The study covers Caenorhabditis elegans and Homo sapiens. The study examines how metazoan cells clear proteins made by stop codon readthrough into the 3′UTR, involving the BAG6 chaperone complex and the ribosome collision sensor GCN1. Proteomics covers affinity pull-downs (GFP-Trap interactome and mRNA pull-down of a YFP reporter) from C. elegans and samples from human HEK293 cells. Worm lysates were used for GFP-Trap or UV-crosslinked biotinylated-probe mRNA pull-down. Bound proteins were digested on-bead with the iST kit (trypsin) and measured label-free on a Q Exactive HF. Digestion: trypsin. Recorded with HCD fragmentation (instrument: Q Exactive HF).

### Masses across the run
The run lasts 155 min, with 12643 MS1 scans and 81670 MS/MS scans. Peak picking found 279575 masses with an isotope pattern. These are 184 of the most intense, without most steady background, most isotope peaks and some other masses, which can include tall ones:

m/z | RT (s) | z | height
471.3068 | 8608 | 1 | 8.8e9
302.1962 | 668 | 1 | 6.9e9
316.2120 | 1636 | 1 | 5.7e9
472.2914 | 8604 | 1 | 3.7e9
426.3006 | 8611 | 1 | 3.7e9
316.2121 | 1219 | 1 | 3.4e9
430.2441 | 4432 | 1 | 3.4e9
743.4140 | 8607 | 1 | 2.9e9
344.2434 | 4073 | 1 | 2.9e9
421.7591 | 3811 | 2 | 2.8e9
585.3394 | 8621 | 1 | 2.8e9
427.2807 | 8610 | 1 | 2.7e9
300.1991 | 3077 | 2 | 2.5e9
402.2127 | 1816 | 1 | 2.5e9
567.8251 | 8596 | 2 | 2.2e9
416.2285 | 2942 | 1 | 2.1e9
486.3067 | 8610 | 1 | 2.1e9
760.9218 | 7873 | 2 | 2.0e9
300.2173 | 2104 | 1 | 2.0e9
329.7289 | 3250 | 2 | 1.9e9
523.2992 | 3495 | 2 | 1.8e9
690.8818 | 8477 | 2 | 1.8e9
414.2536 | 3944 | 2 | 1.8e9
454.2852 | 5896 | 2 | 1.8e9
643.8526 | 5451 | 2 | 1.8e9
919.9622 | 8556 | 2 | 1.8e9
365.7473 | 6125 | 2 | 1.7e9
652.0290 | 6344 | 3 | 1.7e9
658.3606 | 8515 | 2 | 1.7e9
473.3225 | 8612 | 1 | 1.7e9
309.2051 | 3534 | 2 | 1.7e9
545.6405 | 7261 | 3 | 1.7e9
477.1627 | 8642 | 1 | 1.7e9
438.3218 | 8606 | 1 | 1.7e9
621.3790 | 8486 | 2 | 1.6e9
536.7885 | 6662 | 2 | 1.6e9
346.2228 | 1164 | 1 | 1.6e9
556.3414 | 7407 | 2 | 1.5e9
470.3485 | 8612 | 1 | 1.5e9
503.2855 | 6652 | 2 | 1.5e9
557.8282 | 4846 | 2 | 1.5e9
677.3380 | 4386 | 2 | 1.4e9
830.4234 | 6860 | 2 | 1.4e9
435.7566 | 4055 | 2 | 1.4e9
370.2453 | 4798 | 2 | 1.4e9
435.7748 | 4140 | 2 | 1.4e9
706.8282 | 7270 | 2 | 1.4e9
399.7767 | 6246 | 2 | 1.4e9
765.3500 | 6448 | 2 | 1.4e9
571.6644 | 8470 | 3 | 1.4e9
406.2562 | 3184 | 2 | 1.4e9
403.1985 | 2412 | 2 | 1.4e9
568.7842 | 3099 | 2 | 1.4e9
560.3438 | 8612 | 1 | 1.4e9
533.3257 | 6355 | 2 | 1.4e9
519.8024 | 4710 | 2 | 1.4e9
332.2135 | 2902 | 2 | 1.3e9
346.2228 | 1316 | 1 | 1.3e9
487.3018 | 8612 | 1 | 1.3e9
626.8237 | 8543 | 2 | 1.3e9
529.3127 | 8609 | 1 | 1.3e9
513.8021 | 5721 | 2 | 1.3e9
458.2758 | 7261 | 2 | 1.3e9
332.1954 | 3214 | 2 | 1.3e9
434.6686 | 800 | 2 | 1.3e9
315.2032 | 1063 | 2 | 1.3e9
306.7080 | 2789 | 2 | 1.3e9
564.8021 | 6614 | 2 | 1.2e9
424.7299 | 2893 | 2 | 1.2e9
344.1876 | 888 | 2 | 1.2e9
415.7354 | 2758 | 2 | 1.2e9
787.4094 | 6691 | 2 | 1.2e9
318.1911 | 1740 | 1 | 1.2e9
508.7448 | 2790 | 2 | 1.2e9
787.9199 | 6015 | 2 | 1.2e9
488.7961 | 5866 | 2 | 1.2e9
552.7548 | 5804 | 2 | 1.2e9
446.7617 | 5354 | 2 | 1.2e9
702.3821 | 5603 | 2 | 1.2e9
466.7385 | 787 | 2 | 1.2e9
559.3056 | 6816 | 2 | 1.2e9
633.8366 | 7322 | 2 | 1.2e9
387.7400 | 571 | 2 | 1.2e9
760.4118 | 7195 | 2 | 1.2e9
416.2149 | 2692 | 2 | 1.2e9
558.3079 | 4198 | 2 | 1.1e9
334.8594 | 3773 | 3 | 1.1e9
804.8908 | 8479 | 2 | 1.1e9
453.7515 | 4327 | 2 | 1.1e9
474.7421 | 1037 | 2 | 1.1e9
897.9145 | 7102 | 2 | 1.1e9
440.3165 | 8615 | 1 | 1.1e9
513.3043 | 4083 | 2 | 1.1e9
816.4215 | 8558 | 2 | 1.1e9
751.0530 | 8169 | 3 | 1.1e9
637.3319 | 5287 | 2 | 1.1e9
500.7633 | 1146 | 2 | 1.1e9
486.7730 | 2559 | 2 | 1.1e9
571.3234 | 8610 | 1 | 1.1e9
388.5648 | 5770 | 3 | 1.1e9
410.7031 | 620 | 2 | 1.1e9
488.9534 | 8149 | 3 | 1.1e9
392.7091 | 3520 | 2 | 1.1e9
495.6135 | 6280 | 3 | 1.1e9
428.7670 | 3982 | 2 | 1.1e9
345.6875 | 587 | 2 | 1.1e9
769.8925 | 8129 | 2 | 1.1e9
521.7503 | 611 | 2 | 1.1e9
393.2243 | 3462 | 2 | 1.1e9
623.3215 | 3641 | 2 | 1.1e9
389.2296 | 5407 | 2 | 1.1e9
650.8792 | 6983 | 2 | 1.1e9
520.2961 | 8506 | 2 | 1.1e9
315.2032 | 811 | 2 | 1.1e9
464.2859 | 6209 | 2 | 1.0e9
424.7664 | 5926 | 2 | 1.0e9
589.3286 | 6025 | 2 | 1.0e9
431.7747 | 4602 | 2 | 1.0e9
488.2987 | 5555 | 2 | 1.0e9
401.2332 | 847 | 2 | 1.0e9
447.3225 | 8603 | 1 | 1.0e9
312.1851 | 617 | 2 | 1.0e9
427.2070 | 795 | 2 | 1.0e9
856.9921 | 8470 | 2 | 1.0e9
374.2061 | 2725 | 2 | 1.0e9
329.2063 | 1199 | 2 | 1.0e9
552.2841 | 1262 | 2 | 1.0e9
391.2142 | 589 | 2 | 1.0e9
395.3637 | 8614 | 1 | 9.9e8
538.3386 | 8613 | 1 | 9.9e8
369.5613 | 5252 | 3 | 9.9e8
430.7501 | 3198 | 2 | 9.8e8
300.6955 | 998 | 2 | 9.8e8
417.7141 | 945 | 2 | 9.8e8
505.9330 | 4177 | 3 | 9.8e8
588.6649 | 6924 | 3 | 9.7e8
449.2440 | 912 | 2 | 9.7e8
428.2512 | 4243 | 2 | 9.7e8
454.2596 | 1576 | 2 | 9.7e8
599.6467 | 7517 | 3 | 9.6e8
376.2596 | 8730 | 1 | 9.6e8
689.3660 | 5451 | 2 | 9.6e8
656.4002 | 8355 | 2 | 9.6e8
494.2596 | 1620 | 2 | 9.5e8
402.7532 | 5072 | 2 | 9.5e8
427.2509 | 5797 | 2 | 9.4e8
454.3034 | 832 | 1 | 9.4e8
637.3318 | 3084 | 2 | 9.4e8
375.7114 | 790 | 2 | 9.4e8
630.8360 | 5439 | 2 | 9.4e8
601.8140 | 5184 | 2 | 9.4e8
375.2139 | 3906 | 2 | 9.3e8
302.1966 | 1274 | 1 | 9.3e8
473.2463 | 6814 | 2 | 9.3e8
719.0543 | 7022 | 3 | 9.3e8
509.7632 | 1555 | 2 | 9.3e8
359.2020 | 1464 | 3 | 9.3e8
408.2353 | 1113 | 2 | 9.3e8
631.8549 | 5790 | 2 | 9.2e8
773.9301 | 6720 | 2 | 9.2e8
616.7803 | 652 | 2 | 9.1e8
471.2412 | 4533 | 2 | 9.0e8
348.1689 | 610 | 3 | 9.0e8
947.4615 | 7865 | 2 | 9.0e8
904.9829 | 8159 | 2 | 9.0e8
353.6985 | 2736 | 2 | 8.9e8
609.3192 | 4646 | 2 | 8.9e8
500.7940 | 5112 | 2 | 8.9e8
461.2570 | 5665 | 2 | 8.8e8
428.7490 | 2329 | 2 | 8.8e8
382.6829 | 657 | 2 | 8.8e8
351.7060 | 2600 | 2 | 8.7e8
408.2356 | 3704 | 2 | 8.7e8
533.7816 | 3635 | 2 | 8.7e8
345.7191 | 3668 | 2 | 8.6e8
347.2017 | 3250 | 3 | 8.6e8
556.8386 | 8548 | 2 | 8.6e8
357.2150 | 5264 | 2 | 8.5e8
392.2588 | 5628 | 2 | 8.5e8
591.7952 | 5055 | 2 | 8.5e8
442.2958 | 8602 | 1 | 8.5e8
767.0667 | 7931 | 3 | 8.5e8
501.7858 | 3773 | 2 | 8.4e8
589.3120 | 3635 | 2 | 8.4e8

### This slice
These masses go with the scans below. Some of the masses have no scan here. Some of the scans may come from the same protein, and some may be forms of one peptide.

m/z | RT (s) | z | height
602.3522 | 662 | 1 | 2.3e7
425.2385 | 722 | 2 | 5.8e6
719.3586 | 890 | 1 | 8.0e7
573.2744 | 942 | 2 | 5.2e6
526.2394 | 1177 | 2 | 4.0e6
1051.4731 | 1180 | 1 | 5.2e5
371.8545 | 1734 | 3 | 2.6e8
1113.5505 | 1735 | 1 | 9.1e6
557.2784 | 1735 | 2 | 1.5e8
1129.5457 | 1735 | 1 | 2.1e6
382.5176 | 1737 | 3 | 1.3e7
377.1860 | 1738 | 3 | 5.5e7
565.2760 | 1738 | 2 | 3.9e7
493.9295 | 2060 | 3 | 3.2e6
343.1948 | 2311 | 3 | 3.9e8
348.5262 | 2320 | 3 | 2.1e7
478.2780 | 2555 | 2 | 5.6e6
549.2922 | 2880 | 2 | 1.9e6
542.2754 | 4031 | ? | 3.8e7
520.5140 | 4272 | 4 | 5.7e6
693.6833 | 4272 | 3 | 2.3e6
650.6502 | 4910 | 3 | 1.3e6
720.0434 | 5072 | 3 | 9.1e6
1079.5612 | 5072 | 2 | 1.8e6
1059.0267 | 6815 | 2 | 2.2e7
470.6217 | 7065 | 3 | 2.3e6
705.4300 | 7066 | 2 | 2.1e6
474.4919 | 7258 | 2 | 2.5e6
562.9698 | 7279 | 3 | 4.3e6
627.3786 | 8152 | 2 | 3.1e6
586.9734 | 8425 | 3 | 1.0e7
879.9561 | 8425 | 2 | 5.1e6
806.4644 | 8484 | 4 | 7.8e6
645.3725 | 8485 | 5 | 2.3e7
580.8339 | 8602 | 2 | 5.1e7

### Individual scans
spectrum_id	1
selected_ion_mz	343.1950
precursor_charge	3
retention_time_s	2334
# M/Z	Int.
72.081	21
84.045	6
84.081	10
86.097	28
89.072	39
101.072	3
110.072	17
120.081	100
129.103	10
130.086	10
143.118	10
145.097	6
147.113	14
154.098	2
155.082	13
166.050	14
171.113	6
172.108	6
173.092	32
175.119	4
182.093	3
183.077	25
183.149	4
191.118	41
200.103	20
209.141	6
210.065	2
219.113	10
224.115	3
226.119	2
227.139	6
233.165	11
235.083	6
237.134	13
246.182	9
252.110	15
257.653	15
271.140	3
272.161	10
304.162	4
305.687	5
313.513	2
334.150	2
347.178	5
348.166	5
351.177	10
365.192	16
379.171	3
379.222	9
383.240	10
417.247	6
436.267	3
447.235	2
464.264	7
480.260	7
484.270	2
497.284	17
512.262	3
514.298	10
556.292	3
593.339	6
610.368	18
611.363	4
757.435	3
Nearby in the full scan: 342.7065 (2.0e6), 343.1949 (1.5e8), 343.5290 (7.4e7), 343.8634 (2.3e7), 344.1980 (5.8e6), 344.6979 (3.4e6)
Interpreted peaks: 147.113 = y1+ +K; 246.182 = y2+ +V; 383.240 = y3+ +H; 497.284 = y4+ +N; 610.368 = y5+ +L; 305.687 = y5++; 757.435 = y6+ +F; 379.222 = y6++; 200.103 = b2+ +AQ; 271.140 = b3+ +A; 129.103 = y1-H2O+; 130.086 = y1-NH3+; 480.260 = y4-NH3+; 593.339 = y5-NH3+; 182.093 = b2-H2O+; 183.077 = b2-NH3+; 172.108 = a2+; 191.118 = int AF-CO; 209.141 = int HV-CO; 219.113 = int AF; 224.115 = int NH-CO; 237.134 = int HV; 252.110 = int NH; 351.177 = int NHV; 365.192 = int LNH; 464.264 = int LNHV; 512.262 = int FLNH; 72.081 = imm(V); 84.045 = imm(Q-NH3); 84.081 = imm(K-NH3); 86.097 = imm(L/I); 101.072 = imm(Q); 110.072 = imm(H); 120.081 = imm(F)
Putative IDs:
  AQAFLNHVK [99%]

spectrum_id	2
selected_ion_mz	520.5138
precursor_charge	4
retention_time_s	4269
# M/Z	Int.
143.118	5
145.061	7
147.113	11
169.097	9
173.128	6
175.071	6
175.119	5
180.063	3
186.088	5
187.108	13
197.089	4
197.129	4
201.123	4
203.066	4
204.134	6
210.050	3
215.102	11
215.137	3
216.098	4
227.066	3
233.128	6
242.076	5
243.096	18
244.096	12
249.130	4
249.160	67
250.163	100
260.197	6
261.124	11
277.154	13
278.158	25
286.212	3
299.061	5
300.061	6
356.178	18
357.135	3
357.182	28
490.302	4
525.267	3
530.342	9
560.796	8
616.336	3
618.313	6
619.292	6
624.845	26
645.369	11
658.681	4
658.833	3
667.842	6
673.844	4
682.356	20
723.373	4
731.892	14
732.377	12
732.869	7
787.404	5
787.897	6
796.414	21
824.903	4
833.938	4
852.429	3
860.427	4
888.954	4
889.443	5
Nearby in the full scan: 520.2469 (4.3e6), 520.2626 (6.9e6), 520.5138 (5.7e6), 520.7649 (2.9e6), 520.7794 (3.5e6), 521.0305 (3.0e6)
Interpreted peaks: 147.113 = y1+ +K; 530.342 = y4+ +NLR; 645.369 = y5+ +D; 624.845 = y10++; 682.356 = y11++ +D; 731.892 = y12++ +V; 796.414 = y13++ +E; 888.954 = y15++ +GQ; 215.102 = b2+ +VD; 616.336 = y10-NH3++; 673.844 = y11-NH3++; 723.373 = y12-NH3++; 787.404 = y13-H2O++; 787.897 = y13-NH3++; 187.108 = a2+
Putative IDs:
  VDSGQEVDGRNYIDNLRK with an M+1 precursor [99%]

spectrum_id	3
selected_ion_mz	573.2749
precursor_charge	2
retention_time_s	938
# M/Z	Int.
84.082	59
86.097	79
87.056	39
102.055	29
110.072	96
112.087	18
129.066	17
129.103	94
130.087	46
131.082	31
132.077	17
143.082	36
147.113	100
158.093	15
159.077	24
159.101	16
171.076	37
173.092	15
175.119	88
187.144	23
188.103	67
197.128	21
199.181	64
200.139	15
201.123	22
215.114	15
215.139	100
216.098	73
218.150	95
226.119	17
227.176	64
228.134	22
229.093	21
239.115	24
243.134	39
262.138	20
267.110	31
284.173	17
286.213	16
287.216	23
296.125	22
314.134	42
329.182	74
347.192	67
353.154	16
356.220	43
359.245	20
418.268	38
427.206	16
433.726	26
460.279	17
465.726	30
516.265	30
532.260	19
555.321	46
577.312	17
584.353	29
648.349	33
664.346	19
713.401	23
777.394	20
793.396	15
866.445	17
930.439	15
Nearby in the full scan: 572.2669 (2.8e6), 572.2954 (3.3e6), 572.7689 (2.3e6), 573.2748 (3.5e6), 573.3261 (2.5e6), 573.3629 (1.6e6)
Interpreted peaks: 175.119 = y1+ +R; 359.245 = y3+ +AL; 664.346 = y6+ +AAM[Dioxidation]; 793.396 = y7+ +E; 930.439 = y8+ +H; 465.726 = y8++; 216.098 = b2+ +NT; 353.154 = b3+ +H; 158.093 = y1-NH3+; 87.056 = a1+; 188.103 = a2+; 86.097 = imm(L/I); 102.055 = imm(E); 110.072 = imm(H); 112.087 = imm(R-NH3)
Putative IDs:
  NTHEAAM[Dioxidation]ALR [85%]

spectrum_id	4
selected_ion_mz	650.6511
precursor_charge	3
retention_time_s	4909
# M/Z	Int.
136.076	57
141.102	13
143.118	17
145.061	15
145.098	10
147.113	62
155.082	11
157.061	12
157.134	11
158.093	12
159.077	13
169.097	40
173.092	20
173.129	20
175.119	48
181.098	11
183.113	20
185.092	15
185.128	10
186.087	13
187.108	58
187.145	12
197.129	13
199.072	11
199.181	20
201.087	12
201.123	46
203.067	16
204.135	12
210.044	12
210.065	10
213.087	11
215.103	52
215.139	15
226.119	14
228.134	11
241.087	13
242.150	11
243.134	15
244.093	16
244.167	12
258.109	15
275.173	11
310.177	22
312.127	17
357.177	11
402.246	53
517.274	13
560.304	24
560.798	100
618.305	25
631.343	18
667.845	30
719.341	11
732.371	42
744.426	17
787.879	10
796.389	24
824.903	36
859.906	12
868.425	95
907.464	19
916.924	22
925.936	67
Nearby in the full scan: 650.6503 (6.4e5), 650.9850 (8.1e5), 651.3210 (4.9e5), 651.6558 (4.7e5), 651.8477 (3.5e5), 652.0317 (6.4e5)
Interpreted peaks: 175.119 = y1+ +R; 402.246 = y3+ +NL; 517.274 = y4+ +D; 907.464 = y7+ +NYI; 560.798 = y9++ +GR; 618.305 = y10++ +D; 667.845 = y11++ +V; 732.371 = y12++ +E; 796.389 = y13++ +Q; 824.903 = y14++ +G; 868.425 = y15++ +S; 925.936 = y16++ +D; 215.103 = b2+ +VD; 158.093 = y1-NH3+; 787.879 = y13-NH3++; 859.906 = y15-NH3++; 916.924 = y16-H2O++; 187.108 = a2+; 145.061 = int SG; 186.087 = int GQ; 203.067 = int DS; 228.134 = int NL; 258.109 = int QE; 357.177 = int QEV; 136.076 = imm(Y)
Putative IDs:
  VDSGQEVDGRNYIDNLR [99%]
Probable co-eluting peptide: GNSALIIAPTSAGK, 2+, precursor 650.37. Ions: 147.113 = y1+; 204.135 = y2+; 275.173 = y3+; 560.304 = y6+; 631.343 = y7+; 744.426 = y8+

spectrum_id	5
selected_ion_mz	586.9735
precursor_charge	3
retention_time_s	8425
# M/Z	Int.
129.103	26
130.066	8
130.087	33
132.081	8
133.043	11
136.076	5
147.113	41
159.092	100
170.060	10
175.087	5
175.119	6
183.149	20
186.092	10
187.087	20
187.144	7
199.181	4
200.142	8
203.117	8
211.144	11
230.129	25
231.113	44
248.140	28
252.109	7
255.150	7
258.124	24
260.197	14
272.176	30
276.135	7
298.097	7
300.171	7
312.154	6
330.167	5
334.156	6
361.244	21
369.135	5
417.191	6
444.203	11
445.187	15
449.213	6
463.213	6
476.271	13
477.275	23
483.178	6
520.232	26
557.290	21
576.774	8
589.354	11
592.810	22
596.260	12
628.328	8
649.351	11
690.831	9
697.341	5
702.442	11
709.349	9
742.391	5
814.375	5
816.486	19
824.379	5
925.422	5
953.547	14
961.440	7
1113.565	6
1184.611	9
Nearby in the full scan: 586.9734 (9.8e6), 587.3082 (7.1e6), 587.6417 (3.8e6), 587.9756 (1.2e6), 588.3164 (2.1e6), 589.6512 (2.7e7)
Interpreted peaks: 147.113 = y1+ +K; 260.197 = y2+ +L; 361.244 = y3+ +T; 476.271 = y4+ +D; 589.354 = y5+ +I; 702.442 = y6+ +L; 816.486 = y7+ +N; 953.547 = y8+ +H; 477.275 = y8++; 1113.565 = y9+ +C[Carbamidomethyl]; 557.290 = y9++; 1184.611 = y10+ +A; 592.810 = y10++; 649.351 = y11++ +I; 742.391 = y12++ +W; 276.135 = b2+ +QF; 129.103 = y1-H2O+; 130.087 = y1-NH3+; 230.129 = y4-NH3++; 258.124 = b2-H2O+; 444.203 = b3-H2O+; 445.187 = b3-NH3+; 628.328 = b5-H2O+; 925.422 = b7-H2O+; 463.213 = b7-H2O++; 520.232 = b8-H2O++; 576.774 = b9-H2O++; 690.831 = b11-H2O++; 248.140 = a2+; 252.109 = int HN; 272.176 = int WI-CO; 298.097 = int C[Carbamidomethyl]H; 300.171 = int WI; 312.154 = int IDT-H2O; 330.167 = int IDT; 334.156 = int FW; 369.135 = int AC[Carbamidomethyl]H; 483.178 = int AC[Carbamidomethyl]HN; 133.043 = imm(C(cam)); 159.092 = imm(W)
Putative IDs:
  QFWIAC[Carbamidomethyl]HNLIDTLK [99%]

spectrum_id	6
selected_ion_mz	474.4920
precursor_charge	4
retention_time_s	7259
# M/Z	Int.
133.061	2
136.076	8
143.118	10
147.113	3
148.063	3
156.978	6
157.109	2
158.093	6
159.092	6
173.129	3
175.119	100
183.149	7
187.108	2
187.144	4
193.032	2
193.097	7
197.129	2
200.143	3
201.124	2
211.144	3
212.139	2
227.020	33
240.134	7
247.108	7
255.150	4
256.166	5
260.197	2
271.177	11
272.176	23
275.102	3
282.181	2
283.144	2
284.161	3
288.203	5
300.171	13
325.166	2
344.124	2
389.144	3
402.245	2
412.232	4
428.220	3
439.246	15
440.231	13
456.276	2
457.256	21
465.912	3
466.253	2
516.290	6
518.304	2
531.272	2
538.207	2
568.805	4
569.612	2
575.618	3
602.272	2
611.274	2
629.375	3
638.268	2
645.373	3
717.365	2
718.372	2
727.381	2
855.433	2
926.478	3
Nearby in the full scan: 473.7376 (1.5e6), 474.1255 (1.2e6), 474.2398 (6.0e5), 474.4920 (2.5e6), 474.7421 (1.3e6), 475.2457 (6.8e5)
Interpreted peaks: 175.119 = y1+ +R; 402.245 = y3+ +VQ; 516.290 = y4+ +N; 629.375 = y5+ +I; 465.912 = y11+++; 575.618 = y14+++ +DVD; 157.109 = y1-H2O+; 158.093 = y1-NH3+; 143.118 = a2+
Putative IDs:
  GLDVDHLVIEHINVQR, carrying a calcium ion in place of two protons (+37.947 Da) at an undetermined site [30%]

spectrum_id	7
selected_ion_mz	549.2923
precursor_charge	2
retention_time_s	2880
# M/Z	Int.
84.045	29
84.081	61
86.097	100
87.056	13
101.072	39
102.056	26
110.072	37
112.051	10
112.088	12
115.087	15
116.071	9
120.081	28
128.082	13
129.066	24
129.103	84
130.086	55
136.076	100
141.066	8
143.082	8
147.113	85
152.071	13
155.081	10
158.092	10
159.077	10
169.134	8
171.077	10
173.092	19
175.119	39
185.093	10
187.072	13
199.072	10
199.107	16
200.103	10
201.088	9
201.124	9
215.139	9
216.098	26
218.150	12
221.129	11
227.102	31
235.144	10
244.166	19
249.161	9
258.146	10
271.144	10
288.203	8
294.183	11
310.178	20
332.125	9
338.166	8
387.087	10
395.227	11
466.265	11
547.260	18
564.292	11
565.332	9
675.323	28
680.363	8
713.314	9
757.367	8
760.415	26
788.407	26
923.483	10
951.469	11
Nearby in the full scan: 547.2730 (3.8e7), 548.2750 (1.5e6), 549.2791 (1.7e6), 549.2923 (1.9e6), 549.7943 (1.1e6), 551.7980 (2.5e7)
Interpreted peaks: 147.113 = y1+ +K; 310.178 = y2+ +Y; 680.363 = y5+ +EQL; 547.260 = b4+; 675.323 = b5+ +Q; 338.166 = b5++; 788.407 = b6+ +L; 951.469 = b7+ +Y; 129.103 = y1-H2O+; 130.086 = y1-NH3+; 87.056 = a1+; 760.415 = a6+; 84.045 = imm(E-H2O); 84.081 = imm(K-NH3); 86.097 = imm(L/I); 101.072 = imm(Q); 102.056 = imm(E); 112.088 = imm(R-NH3); 120.081 = imm(F); 136.076 = imm(Y)
Putative IDs:
  NRFEQLYK [70%]

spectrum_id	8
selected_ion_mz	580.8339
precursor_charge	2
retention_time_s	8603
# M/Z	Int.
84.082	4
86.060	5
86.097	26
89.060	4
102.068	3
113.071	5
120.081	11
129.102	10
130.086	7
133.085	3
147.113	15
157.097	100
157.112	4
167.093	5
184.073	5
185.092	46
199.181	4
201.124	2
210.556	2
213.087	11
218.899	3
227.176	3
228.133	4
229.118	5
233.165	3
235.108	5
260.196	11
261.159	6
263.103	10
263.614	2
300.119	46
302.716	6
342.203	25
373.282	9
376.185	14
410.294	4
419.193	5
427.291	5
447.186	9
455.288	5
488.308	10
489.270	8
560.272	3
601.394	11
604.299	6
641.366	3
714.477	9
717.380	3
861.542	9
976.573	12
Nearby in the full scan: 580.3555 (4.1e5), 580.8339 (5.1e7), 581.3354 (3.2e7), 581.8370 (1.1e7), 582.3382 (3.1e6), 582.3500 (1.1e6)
Interpreted peaks: 147.113 = y1+ +K; 260.196 = y2+ +L; 373.282 = y3+ +L; 488.308 = y4+ +D; 601.394 = y5+ +L; 714.477 = y6+ +L; 861.542 = y7+ +F; 976.573 = y8+ +D; 185.092 = b2+ +[Delta:H(2)C(2)]-SA; 300.119 = b3+ +D; 447.186 = b4+ +F; 560.272 = b5+ +L; 129.102 = y1-H2O+; 130.086 = y1-NH3+; 86.060 = a1+; 157.097 = a2+; 419.193 = a4+; 199.181 = int LL-CO; 201.124 = int LD-CO; 227.176 = int LL; 229.118 = int LD; 233.165 = int FL-CO; 235.108 = int DF-CO; 261.159 = int FL; 263.103 = int DF; 342.203 = int LLD; 376.185 = int DFL; 455.288 = int LLDL; 489.270 = int DFLL; 84.082 = imm(K-NH3); 86.097 = imm(L/I); 120.081 = imm(F)
Putative IDs:
  [Delta:H(2)C(2)]-SADFLLDLLK [80%]

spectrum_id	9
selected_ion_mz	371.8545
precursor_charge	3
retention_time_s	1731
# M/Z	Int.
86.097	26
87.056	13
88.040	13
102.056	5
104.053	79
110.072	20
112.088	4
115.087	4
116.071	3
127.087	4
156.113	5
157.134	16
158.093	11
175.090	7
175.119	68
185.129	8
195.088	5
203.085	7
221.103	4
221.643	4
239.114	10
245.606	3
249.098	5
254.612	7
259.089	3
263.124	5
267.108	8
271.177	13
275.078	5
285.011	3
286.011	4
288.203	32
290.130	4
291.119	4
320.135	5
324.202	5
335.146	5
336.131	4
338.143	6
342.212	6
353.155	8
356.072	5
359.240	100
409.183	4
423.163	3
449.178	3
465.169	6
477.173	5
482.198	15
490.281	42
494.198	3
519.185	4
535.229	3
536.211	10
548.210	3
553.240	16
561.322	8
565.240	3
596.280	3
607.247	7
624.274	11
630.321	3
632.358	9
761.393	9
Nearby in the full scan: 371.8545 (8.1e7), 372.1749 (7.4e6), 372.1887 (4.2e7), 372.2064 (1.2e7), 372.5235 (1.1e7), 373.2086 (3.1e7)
Compared with scan 3, the neutral mass is about 31.99 Da lighter. Shared peaks include that scan's b3+, y1+ and y3+. Moved by the same mass: scan 3's y6+ to 632.358, y7+ to 761.393.
Interpreted peaks: 175.119 = y1+ +R; 288.203 = y2+ +L; 359.240 = y3+ +A; 490.281 = y4+ +M; 561.322 = y5+ +A; 632.358 = y6+ +A; 761.393 = y7+ +E; 353.155 = b3+ +NTH; 482.198 = b4+ +E; 553.240 = b5+ +A; 624.274 = b6+ +A; 158.093 = y1-NH3+; 271.177 = y2-NH3+; 342.212 = y3-NH3+; 335.146 = b3-H2O+; 336.131 = b3-NH3+; 465.169 = b4-NH3+; 535.229 = b5-H2O+; 536.211 = b5-NH3+; 607.247 = b6-NH3+; 87.056 = a1+; 596.280 = a6+; 157.134 = int AL-CO; 175.090 = int AM-CO; 185.129 = int AL; 203.085 = int AM; 221.103 = int TH-H2O; 239.114 = int TH; 249.098 = int HE-H2O; 267.108 = int HE; 409.183 = int HEAA; 86.097 = imm(L/I); 102.056 = imm(E); 104.053 = imm(M); 110.072 = imm(H); 112.088 = imm(R-NH3)
Putative IDs:
  NTHEAAMALR [99%]

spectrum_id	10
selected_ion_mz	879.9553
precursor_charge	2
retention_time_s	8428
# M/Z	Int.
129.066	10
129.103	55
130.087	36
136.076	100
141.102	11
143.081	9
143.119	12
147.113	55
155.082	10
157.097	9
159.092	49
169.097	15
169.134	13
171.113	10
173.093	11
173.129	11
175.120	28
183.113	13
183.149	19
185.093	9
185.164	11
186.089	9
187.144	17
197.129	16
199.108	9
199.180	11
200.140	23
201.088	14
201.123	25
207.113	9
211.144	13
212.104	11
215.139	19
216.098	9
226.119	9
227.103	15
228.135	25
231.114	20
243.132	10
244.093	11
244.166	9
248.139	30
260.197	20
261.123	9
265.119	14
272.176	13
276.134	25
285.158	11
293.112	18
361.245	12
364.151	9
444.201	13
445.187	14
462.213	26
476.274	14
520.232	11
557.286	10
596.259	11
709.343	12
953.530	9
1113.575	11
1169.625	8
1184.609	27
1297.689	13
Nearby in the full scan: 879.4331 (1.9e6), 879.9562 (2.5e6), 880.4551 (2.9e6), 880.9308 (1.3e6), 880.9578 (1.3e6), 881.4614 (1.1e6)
The same neutral mass as scan 5, in a different charge state and at about the same time. Recurring here: scan 5's b2+, y1+, y2+, y3+, y4+, y9+, y9++ and y10+.
Interpreted peaks: 147.113 = y1+ +K; 260.197 = y2+ +L; 361.245 = y3+ +T; 476.274 = y4+ +D; 1113.575 = y9+; 557.286 = y9++; 1184.609 = y10+ +A; 1297.689 = y11+ +I; 276.134 = b2+ +QF; 462.213 = b3+ +W; 129.103 = y1-H2O+; 130.087 = y1-NH3+; 444.201 = b3-H2O+; 445.187 = b3-NH3+; 520.232 = b8-H2O++; 248.139 = a2+; 159.092 = imm(W)
Putative IDs:
  QFWIAC[Carbamidomethyl]HNLIDTLK [99%]

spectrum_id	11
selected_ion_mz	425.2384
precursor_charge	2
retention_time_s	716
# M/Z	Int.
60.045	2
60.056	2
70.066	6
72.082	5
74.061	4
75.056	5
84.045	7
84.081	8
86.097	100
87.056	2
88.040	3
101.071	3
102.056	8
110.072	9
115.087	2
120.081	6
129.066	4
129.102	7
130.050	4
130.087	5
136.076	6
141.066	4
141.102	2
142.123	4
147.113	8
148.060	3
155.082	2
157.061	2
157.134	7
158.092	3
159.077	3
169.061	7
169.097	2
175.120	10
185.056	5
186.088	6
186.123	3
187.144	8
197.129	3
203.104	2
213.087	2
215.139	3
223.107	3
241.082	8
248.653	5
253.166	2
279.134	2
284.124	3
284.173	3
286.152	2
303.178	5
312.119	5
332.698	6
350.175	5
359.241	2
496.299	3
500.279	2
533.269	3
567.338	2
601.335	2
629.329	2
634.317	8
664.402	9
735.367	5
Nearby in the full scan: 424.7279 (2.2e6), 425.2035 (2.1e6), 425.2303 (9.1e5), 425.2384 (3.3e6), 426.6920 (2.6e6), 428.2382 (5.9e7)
Interpreted peaks: 175.120 = y1+ +R; 359.241 = y3+ +LA; 496.299 = y4+ +H; 248.653 = y4++; 567.338 = y5+ +A; 284.173 = y5++; 332.698 = y6++ +P; 186.088 = b2+ +GQ; 169.061 = b2-NH3+; 158.092 = a2+; 141.102 = int PA-CO; 169.097 = int PA; 70.066 = imm(P); 84.045 = imm(Q-NH3); 86.097 = imm(L/I); 101.071 = imm(Q); 110.072 = imm(H)
Putative IDs:
  GQPAHLAR [98%]

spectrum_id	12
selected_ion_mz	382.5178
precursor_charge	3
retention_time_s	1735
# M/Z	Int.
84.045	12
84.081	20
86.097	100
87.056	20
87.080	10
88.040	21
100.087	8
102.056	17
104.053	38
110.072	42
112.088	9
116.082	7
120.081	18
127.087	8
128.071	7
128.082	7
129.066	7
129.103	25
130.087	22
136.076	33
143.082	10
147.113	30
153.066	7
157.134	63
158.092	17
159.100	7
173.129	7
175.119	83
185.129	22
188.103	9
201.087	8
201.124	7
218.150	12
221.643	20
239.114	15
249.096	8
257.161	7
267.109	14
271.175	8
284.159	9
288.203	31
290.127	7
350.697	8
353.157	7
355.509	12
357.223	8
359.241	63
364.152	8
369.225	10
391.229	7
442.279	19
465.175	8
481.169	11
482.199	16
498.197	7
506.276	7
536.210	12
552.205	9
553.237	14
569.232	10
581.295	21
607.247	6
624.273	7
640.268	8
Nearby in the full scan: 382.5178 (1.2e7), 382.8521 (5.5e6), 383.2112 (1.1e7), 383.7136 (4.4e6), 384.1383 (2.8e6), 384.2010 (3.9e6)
Interpreted peaks: 175.119 = y1+ +R; 288.203 = y2+ +L; 359.241 = y3+ +A; 506.276 = y4+ +M[Oxidation]; 498.197 = b4+; 569.232 = b5+ +A; 640.268 = b6+ +A; 158.092 = y1-NH3+; 271.175 = y2-NH3+; 442.279 = y4-CH4SO+; 481.169 = b4-NH3+; 552.205 = b5-NH3+; 87.056 = a1+; 188.103 = a2+; 143.082 = int AA; 157.134 = int AL-CO; 185.129 = int AL; 201.087 = int EA; 84.045 = imm(E-H2O); 86.097 = imm(L/I); 102.056 = imm(E); 104.053 = imm(M); 110.072 = imm(H); 112.088 = imm(R-NH3)
Putative IDs:
  NTH[Oxidation]EAAM[Oxidation]ALR [40%]

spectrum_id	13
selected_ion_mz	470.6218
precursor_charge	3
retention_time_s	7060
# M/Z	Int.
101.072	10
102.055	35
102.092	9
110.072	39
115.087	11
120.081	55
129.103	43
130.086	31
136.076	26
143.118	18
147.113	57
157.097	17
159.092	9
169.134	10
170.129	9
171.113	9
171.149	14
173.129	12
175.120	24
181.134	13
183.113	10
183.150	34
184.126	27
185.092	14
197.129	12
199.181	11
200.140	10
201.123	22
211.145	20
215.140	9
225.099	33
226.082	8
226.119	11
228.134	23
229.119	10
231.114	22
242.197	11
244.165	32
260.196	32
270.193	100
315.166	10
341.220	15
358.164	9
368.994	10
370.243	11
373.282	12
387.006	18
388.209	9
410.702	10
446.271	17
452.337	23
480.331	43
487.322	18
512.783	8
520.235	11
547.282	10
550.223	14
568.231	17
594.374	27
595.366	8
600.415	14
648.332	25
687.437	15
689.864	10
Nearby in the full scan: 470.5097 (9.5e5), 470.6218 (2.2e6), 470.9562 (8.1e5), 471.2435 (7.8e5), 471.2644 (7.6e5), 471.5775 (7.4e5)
Interpreted peaks: 147.113 = y1+ +K; 260.196 = y2+ +L; 373.282 = y3+ +L; 487.322 = y4+ +N; 244.165 = y4++; 600.415 = y5+ +L; 687.437 = y6+ +S; 270.193 = b2+ +RL; 184.126 = b3++ +P; 480.331 = b4+ +L; 594.374 = b5+ +N; 129.103 = y1-H2O+; 130.086 = y1-NH3+; 175.120 = b3-H2O++; 242.197 = a2+; 452.337 = a4+; 315.166 = int SLN; 341.220 = int LNL; 102.055 = imm(E)
Putative IDs:
  RLPLNESLNLLK [99%]

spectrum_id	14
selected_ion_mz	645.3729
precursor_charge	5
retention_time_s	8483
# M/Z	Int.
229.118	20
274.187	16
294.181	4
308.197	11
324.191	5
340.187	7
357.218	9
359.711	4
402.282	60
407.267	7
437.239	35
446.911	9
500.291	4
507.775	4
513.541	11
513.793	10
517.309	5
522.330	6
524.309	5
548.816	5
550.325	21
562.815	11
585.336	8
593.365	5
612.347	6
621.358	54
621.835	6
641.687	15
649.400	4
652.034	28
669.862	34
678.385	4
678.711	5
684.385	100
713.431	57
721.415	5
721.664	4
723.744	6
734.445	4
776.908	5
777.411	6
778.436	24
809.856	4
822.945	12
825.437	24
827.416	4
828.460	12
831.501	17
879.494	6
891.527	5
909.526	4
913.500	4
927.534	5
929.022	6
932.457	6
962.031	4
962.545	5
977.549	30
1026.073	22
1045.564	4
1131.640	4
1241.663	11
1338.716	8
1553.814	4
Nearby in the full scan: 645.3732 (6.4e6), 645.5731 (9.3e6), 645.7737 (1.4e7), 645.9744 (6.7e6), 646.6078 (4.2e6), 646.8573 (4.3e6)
Interpreted peaks: 402.282 = y3+ +VRK; 517.309 = y4+ +D; 713.431 = y6+ +PV; 357.218 = y6++; 828.460 = y7+ +D; 927.534 = y8+ +V; 822.945 = y14++; 879.494 = y15++ +L; 929.022 = y16++ +V; 977.549 = y17++ +P; 652.034 = y17+++; 1026.073 = y18++ +P; 684.385 = y18+++; 229.118 = b2+ +EV; 778.436 = b7+; 891.527 = b8+ +L; 324.191 = b3-H2O+; 294.181 = int PPV; 308.197 = int LPP; 340.187 = int PLE; 407.267 = int VLPP; 437.239 = int PPLE; 524.309 = int PLELA; 550.325 = int PPLEL; 621.358 = int PPLELA
Putative IDs:
  EVLPPLELAPLPPVLPREPTHVDPVDVRK [99%]

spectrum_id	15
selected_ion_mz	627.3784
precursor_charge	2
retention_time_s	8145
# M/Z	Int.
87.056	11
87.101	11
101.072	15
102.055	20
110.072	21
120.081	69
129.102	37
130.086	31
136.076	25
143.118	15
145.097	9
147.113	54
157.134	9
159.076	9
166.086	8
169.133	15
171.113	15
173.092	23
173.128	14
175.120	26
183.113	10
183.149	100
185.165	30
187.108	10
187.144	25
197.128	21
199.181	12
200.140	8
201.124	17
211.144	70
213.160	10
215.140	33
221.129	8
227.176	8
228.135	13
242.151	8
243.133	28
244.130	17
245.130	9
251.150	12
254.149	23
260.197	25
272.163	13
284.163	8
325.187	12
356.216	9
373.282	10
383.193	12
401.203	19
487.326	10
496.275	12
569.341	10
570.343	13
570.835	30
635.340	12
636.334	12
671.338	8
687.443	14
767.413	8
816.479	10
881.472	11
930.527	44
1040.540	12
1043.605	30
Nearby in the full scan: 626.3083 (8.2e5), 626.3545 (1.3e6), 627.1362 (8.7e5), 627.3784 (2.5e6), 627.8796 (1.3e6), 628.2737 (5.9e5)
Relative to scan 13, the neutral mass is about 156.10 Da lighter. Shared peaks include that scan's y1+, y2+, y3+, y4+ and y6+.
Interpreted peaks: 147.113 = y1+ +K; 260.197 = y2+ +L; 373.282 = y3+ +L; 487.326 = y4+ +N; 687.443 = y6+ +SL; 816.479 = y7+ +E; 930.527 = y8+ +N; 1043.605 = y9+ +L; 570.835 = y10++ +P; 211.144 = b2+ +LP; 881.472 = b8+; 129.102 = y1-H2O+; 130.086 = y1-NH3+; 636.334 = b6-H2O+; 183.149 = a2+; 325.187 = int PLN; 87.056 = imm(N); 102.055 = imm(E)
Putative IDs:
  LPLNESLNLLK [99%]

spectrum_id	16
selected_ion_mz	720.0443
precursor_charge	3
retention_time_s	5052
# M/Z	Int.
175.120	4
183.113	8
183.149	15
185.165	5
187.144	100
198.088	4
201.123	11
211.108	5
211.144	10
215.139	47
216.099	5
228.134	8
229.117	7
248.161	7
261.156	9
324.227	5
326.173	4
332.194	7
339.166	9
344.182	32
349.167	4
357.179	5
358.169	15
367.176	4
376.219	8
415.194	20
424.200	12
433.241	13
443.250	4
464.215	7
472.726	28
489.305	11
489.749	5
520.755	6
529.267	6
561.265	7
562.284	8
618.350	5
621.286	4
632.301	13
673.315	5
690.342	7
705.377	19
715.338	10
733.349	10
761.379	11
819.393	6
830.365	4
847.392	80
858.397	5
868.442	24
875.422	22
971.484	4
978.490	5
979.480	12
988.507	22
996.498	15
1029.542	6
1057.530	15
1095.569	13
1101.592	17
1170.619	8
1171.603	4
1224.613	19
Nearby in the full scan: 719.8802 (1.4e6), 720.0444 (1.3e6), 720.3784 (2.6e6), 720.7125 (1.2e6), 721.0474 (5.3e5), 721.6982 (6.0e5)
Interpreted peaks: 261.156 = y2+ +NK; 332.194 = y3+ +A; 433.241 = y4+ +T; 562.284 = y5+ +E; 690.342 = y6+ +Q; 761.379 = y7+ +A; 875.422 = y8+ +N; 988.507 = y9+ +L; 1101.592 = y10+ +L; 561.265 = b5+; 632.301 = b6+ +A; 733.349 = b7+ +T; 367.176 = b7++; 847.392 = b8+ +N; 424.200 = b8++; 472.726 = b9++ +P; 1057.530 = b10+ +L; 529.267 = b10++; 1170.619 = b11+ +L; 673.315 = y6-NH3+; 858.397 = y8-NH3+; 971.484 = y9-NH3+; 715.338 = b7-H2O+; 358.169 = b7-H2O++; 830.365 = b8-NH3+; 415.194 = b8-H2O++; 464.215 = b9-NH3++; 520.755 = b10-NH3++; 819.393 = a8+; 183.149 = int PL-CO; 198.088 = int TN-H2O; 211.144 = int PL; 216.099 = int TN; 228.134 = int LN; 324.227 = int PLL
Putative IDs:
  RDSTTATNPLLLNAQETANK [99%]

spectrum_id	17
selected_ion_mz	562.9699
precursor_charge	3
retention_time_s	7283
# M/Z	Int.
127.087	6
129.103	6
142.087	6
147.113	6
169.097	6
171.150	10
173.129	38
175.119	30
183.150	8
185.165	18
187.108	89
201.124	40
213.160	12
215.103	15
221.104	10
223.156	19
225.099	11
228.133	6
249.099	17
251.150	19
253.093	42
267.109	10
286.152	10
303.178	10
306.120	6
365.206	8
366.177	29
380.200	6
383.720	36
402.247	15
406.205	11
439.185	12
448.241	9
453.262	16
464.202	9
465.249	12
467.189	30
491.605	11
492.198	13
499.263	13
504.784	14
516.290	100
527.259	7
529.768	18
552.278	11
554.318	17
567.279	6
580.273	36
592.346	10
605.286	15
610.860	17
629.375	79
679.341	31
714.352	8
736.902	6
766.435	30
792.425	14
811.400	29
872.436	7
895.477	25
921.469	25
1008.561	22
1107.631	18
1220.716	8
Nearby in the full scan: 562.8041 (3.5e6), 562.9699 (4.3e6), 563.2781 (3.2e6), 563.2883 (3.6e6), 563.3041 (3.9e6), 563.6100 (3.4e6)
Interpreted peaks: 175.119 = y1+ +R; 303.178 = y2+ +Q; 402.247 = y3+ +V; 516.290 = y4+ +N; 629.375 = y5+ +I; 766.435 = y6+ +H; 383.720 = y6++; 895.477 = y7+ +E; 448.241 = y7++; 1008.561 = y8+ +I; 504.784 = y8++; 1107.631 = y9+ +V; 554.318 = y9++; 1220.716 = y10+ +L; 610.860 = y10++; 453.262 = y11+++ +H; 736.902 = y12++ +D; 491.605 = y12+++; 215.103 = b2+ +DV; 467.189 = b4+ +DH; 580.273 = b5+ +L; 679.341 = b6+ +V; 792.425 = b7+ +I; 921.469 = b8+ +E; 529.768 = b9++ +H; 286.152 = y2-NH3+; 499.263 = y4-NH3+; 187.108 = a2+; 552.278 = a5+; 185.165 = int LV-CO; 213.160 = int LV; 223.156 = int HL-CO; 225.099 = int DH-CO; 228.133 = int IN; 249.099 = int EH-H2O; 251.150 = int HL; 253.093 = int DH; 267.109 = int EH; 366.177 = int DHL; 465.249 = int VDHL
Putative IDs:
  DVDHLVIEHINVQR [99%]

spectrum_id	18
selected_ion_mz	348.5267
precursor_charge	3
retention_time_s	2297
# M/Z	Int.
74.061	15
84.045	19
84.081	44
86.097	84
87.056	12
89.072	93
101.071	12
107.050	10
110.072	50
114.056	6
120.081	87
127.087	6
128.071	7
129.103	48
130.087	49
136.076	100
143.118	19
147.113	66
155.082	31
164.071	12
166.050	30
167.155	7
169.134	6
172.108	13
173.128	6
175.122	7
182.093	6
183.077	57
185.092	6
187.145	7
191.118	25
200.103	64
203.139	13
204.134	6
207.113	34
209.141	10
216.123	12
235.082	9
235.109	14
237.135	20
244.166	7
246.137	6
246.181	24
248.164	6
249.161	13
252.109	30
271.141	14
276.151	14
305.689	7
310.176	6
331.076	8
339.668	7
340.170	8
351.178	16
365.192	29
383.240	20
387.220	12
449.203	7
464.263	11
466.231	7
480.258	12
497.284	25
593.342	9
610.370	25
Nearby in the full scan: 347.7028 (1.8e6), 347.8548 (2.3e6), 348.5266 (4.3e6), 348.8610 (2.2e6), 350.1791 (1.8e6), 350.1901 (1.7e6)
Interpreted peaks: no assignments
Putative IDs: no peptide assigned

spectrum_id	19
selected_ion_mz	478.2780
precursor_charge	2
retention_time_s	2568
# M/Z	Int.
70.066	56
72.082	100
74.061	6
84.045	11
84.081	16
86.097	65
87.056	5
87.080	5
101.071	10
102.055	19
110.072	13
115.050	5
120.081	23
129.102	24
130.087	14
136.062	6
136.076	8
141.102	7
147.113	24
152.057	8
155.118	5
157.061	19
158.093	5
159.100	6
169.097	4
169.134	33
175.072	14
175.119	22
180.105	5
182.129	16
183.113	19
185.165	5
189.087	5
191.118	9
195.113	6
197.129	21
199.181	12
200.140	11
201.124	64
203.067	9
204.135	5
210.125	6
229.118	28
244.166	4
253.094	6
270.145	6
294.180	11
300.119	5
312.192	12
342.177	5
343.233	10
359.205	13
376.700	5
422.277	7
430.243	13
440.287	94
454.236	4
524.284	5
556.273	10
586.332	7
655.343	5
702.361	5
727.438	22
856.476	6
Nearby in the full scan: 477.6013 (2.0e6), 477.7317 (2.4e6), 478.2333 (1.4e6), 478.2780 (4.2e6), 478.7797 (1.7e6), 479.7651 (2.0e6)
Interpreted peaks: 147.113 = y1+ +K; 343.233 = y3+ +PV; 440.287 = y4+ +P; 727.438 = y7+ +STV; 856.476 = y8+ +E; 229.118 = b2+ +VE; 129.102 = y1-H2O+; 130.087 = y1-NH3+; 422.277 = y4-H2O+; 312.192 = y6-NH3++; 201.124 = a2+; 169.134 = int VP-CO; 189.087 = int ST; 195.113 = int PP; 197.129 = int VP; 294.180 = int VPP; 70.066 = imm(P); 72.082 = imm(V); 74.061 = imm(T); 84.045 = imm(E-H2O); 84.081 = imm(K-NH3); 102.055 = imm(E)
Putative IDs:
  VESTVPPVK [99%]

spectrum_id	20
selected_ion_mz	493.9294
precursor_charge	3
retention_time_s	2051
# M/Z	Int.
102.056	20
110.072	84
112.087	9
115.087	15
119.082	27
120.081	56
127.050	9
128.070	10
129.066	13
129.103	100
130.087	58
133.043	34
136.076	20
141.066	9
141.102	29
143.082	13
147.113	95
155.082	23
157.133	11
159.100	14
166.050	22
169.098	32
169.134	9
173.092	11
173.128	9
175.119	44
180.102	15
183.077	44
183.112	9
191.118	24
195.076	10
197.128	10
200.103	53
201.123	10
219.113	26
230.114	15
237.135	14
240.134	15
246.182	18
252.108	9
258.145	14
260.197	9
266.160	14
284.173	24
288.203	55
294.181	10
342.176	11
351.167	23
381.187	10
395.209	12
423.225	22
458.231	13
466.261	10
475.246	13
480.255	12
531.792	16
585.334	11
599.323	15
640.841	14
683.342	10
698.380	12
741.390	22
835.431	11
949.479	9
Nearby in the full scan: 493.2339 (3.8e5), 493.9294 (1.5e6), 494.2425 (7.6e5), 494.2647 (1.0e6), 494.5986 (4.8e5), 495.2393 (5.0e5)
Compared with scan 1, the neutral mass is about 452.20 Da heavier. The peaks in common include that scan's b2+ and y1+. Moved by the same mass, divided by the ion's charge: scan 1's y2+ to 698.380 (y5+ here), y3+ to 835.431 (y6+ here), y4+ to 949.479 (y7+ here), y5++ to 531.792 (y8++ here).
Interpreted peaks: 147.113 = y1+ +K; 284.173 = y2+ +H; 599.323 = y4+ +K[Carboxymethyl]E; 698.380 = y5+ +V; 835.431 = y6+ +H; 949.479 = y7+ +N; 475.246 = y7++; 531.792 = y8++ +L; 640.841 = y10++ +AF; 200.103 = b2+ +AQ; 129.103 = y1-H2O+; 130.087 = y1-NH3+; 266.160 = y2-H2O+; 395.209 = y3-H2O+; 183.077 = b2-NH3+; 102.056 = imm(E); 110.072 = imm(H); 120.081 = imm(F)
Putative IDs:
  AQAFLNHVK[Carboxymethyl]EHK [75%]

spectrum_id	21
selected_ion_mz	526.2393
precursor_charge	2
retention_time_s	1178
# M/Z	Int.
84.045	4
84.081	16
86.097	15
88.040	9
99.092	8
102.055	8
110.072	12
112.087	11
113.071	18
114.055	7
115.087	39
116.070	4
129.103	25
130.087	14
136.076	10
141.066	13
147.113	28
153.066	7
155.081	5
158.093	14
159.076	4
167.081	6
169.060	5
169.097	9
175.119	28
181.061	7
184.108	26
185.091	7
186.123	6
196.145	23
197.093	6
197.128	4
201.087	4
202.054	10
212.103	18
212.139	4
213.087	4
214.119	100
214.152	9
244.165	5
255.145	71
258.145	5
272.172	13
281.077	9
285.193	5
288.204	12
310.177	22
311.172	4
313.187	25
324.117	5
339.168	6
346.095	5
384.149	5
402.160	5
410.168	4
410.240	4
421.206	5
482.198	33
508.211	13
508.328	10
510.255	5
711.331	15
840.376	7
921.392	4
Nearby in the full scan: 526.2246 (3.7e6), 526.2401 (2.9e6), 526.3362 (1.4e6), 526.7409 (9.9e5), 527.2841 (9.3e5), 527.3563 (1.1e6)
Interpreted peaks: 147.113 = y1+ +K; 310.177 = y2+ +Y; 510.255 = y4+ +AE; 711.331 = y6+ +SN; 840.376 = y7+ +E; 141.066 = b1+ +[Delta:H(2)C(2)]-N; 212.103 = b2+ +A; 129.103 = y1-H2O+; 130.087 = y1-NH3+; 421.206 = y3-H2O+; 324.117 = b3-NH3+; 410.168 = b4-H2O+; 113.071 = a1+; 184.108 = a2+; 402.160 = int AESN; 84.045 = imm(E-H2O); 84.081 = imm(K-NH3); 102.055 = imm(E); 136.076 = imm(Y)
Putative IDs:
  [Delta:H(2)C(2)]-NAESNAEYK [85%]

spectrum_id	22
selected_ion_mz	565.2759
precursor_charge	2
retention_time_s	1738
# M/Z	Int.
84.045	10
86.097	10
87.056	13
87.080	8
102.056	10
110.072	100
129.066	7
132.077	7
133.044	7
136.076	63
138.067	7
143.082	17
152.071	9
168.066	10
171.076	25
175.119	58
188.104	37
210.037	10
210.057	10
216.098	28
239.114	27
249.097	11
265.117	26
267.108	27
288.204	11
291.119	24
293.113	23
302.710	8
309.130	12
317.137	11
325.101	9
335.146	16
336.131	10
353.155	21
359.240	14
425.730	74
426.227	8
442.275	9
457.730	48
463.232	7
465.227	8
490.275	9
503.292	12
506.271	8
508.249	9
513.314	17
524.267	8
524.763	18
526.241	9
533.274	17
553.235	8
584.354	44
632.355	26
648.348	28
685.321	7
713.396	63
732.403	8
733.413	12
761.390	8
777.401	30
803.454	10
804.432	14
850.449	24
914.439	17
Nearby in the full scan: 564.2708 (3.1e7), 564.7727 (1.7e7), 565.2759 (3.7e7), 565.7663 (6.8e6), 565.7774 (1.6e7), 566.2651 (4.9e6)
Relative to scan 9, this peptide measures about 16.00 Da heavier. The peaks in common include scan 9's b3+, b5+, y1+, y2+ and y3+. Shifted by that mass: scan 9's y4+ to 506.271, y6+ to 648.348, y7+ to 777.401.
Interpreted peaks: 175.119 = y1+ +R; 288.204 = y2+ +L; 359.240 = y3+ +A; 506.271 = y4+ +M[Oxidation]; 648.348 = y6+ +AA; 777.401 = y7+ +E; 914.439 = y8+ +H; 457.730 = y8++; 508.249 = y9++ +T; 216.098 = b2+ +NT; 353.155 = b3+ +H; 553.235 = b5+ +EA; 442.275 = y4-CH4SO+; 513.314 = y5-CH4SO+; 584.354 = y6-CH4SO+; 713.396 = y7-CH4SO+; 850.449 = y8-CH4SO+; 425.730 = y8-CH4SO++; 335.146 = b3-H2O+; 336.131 = b3-NH3+; 87.056 = a1+; 188.104 = a2+; 533.274 = prec-CH4SO++; 84.045 = imm(E-H2O); 86.097 = imm(L/I); 102.056 = imm(E); 110.072 = imm(H)
Putative IDs:
  NTHEAAM[Oxidation]ALR [99%]

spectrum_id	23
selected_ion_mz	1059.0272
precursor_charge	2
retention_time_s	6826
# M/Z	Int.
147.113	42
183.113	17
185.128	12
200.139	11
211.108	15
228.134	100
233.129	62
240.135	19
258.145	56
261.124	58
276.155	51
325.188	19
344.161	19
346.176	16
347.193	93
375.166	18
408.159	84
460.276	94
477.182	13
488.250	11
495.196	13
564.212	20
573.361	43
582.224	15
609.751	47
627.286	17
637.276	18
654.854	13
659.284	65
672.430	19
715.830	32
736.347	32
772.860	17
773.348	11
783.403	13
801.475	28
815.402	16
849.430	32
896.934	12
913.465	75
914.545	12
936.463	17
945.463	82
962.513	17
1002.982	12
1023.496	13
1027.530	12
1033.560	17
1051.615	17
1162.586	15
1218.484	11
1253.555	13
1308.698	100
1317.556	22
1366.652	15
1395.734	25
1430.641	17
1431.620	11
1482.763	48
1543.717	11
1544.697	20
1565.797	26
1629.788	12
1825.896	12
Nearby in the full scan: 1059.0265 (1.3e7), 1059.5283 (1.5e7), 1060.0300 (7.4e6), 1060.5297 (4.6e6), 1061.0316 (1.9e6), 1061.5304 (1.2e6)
Interpreted peaks: 147.113 = y1+ +K; 276.155 = y2+ +E; 347.193 = y3+ +A; 460.276 = y4+ +L; 573.361 = y5+ +I; 672.430 = y6+ +V; 801.475 = y7+ +E; 1051.615 = y9+ +HI; 1308.698 = y11+ +PC[Carbamidomethyl]; 654.854 = y11++; 1395.734 = y12+ +S; 1482.763 = y13+ +S; 1629.788 = y14+ +M[Oxidation]; 815.402 = y14++; 896.934 = y15++ +Y; 945.463 = y16++ +P; 228.134 = b2+ +IN; 325.188 = b3+ +P; 488.250 = b4+ +Y; 1544.697 = b13+; 258.145 = y2-H2O+; 1565.797 = y14-CH4SO+; 783.403 = y14-CH4SO++; 913.465 = y16-CH4SO++; 936.463 = y16-H2O++; 211.108 = b2-NH3+; 200.139 = a2+; 185.128 = int LA; 233.129 = int PY-CO; 261.124 = int PY; 375.166 = int NPY; 408.159 = int PYM[Oxidation]; 582.224 = int PYM[Oxidation]SS; 637.276 = int PC[Carbamidomethyl]HIE; 736.347 = int PC[Carbamidomethyl]HIEV
Putative IDs:
  INPYM[Oxidation]SSPC[Carbamidomethyl]HIEVILAEK [99%]

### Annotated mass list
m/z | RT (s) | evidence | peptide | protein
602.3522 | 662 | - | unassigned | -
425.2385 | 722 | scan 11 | GQPAHLAR | immt-1 (or a close relative)
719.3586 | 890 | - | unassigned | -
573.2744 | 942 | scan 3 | NTHEAAM[Dioxidation]ALR | rpl-17
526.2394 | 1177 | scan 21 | [Delta:H(2)C(2)]-NAESNAEYK | rpl-17
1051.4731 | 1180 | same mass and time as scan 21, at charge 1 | [Delta:H(2)C(2)]-NAESNAEYK | rpl-17
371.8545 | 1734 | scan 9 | NTHEAAMALR | rpl-17
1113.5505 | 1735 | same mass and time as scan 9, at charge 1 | NTHEAAMALR | rpl-17
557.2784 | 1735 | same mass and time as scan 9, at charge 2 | NTHEAAMALR | rpl-17
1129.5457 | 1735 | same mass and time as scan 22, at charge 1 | NTHEAAM[Oxidation]ALR | rpl-17
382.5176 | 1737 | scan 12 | NTH[Oxidation]EAAM[Oxidation]ALR (only a guess) | rpl-17, if the peptide is right
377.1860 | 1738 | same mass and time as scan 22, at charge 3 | NTHEAAM[Oxidation]ALR | rpl-17
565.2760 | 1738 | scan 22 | NTHEAAM[Oxidation]ALR | rpl-17
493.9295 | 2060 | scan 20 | AQAFLNHVK[Carboxymethyl]EHK (uncertain) | rpl-17, if the peptide is right
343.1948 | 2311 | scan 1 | AQAFLNHVK | rpl-17
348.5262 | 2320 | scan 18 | unassigned | -
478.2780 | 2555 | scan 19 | VESTVPPVK | immt-1
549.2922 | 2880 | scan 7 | NRFEQLYK (uncertain) | immt-1, if the peptide is right
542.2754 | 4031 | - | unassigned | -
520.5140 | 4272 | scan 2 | VDSGQEVDGRNYIDNLRK with an M+1 precursor | immt-1
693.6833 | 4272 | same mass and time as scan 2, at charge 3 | VDSGQEVDGRNYIDNLRK with an M+1 precursor | immt-1
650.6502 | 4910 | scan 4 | VDSGQEVDGRNYIDNLR | immt-1
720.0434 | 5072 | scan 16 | RDSTTATNPLLLNAQETANK | immt-1
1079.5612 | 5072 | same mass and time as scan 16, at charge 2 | RDSTTATNPLLLNAQETANK | immt-1
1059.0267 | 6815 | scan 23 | INPYM[Oxidation]SSPC[Carbamidomethyl]HIEVILAEK | rpl-17
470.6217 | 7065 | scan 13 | RLPLNESLNLLK | immt-1
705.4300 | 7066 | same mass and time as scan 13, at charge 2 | RLPLNESLNLLK | immt-1
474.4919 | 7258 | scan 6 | GLDVDHLVIEHINVQR, carrying a calcium ion in place of two protons (+37.947 Da) at an undetermined site (only a guess) | rpl-17, if the peptide is right
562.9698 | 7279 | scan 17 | DVDHLVIEHINVQR | rpl-17
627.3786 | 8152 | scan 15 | LPLNESLNLLK | immt-1
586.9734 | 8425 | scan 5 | QFWIAC[Carbamidomethyl]HNLIDTLK | immt-1
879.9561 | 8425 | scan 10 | QFWIAC[Carbamidomethyl]HNLIDTLK | immt-1
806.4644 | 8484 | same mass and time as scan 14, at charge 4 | EVLPPLELAPLPPVLPREPTHVDPVDVRK | immt-1
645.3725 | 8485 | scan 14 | EVLPPLELAPLPPVLPREPTHVDPVDVRK | immt-1
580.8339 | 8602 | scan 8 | [Delta:H(2)C(2)]-SADFLLDLLK (uncertain) | rpl-17, if the peptide is right

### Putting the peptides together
- Scans 1, 3, 9, 17, 21, 22 and 23: 5 peptides of Large ribosomal subunit protein uL22 (rpl-17, Q9BL19). These scans cover residues 30-39, 46-54, 99-107, 110-123 and 138-155 of its 187 residues. Scans 6, 8, 12 and 20 may belong here too.
- Scans 2, 4, 5, 10, 11, 13, 14, 15, 16 and 19: 9 peptides of MICOS complex subunit MIC60-1 (immt-1, Q22505). These scans cover residues 71-79, 114-142, 227-244, 251-270, 487-500, 513-524 and 640-647 of its 679 residues. 1 of the peptides could also come from a close relative. Scan 7 may belong here too.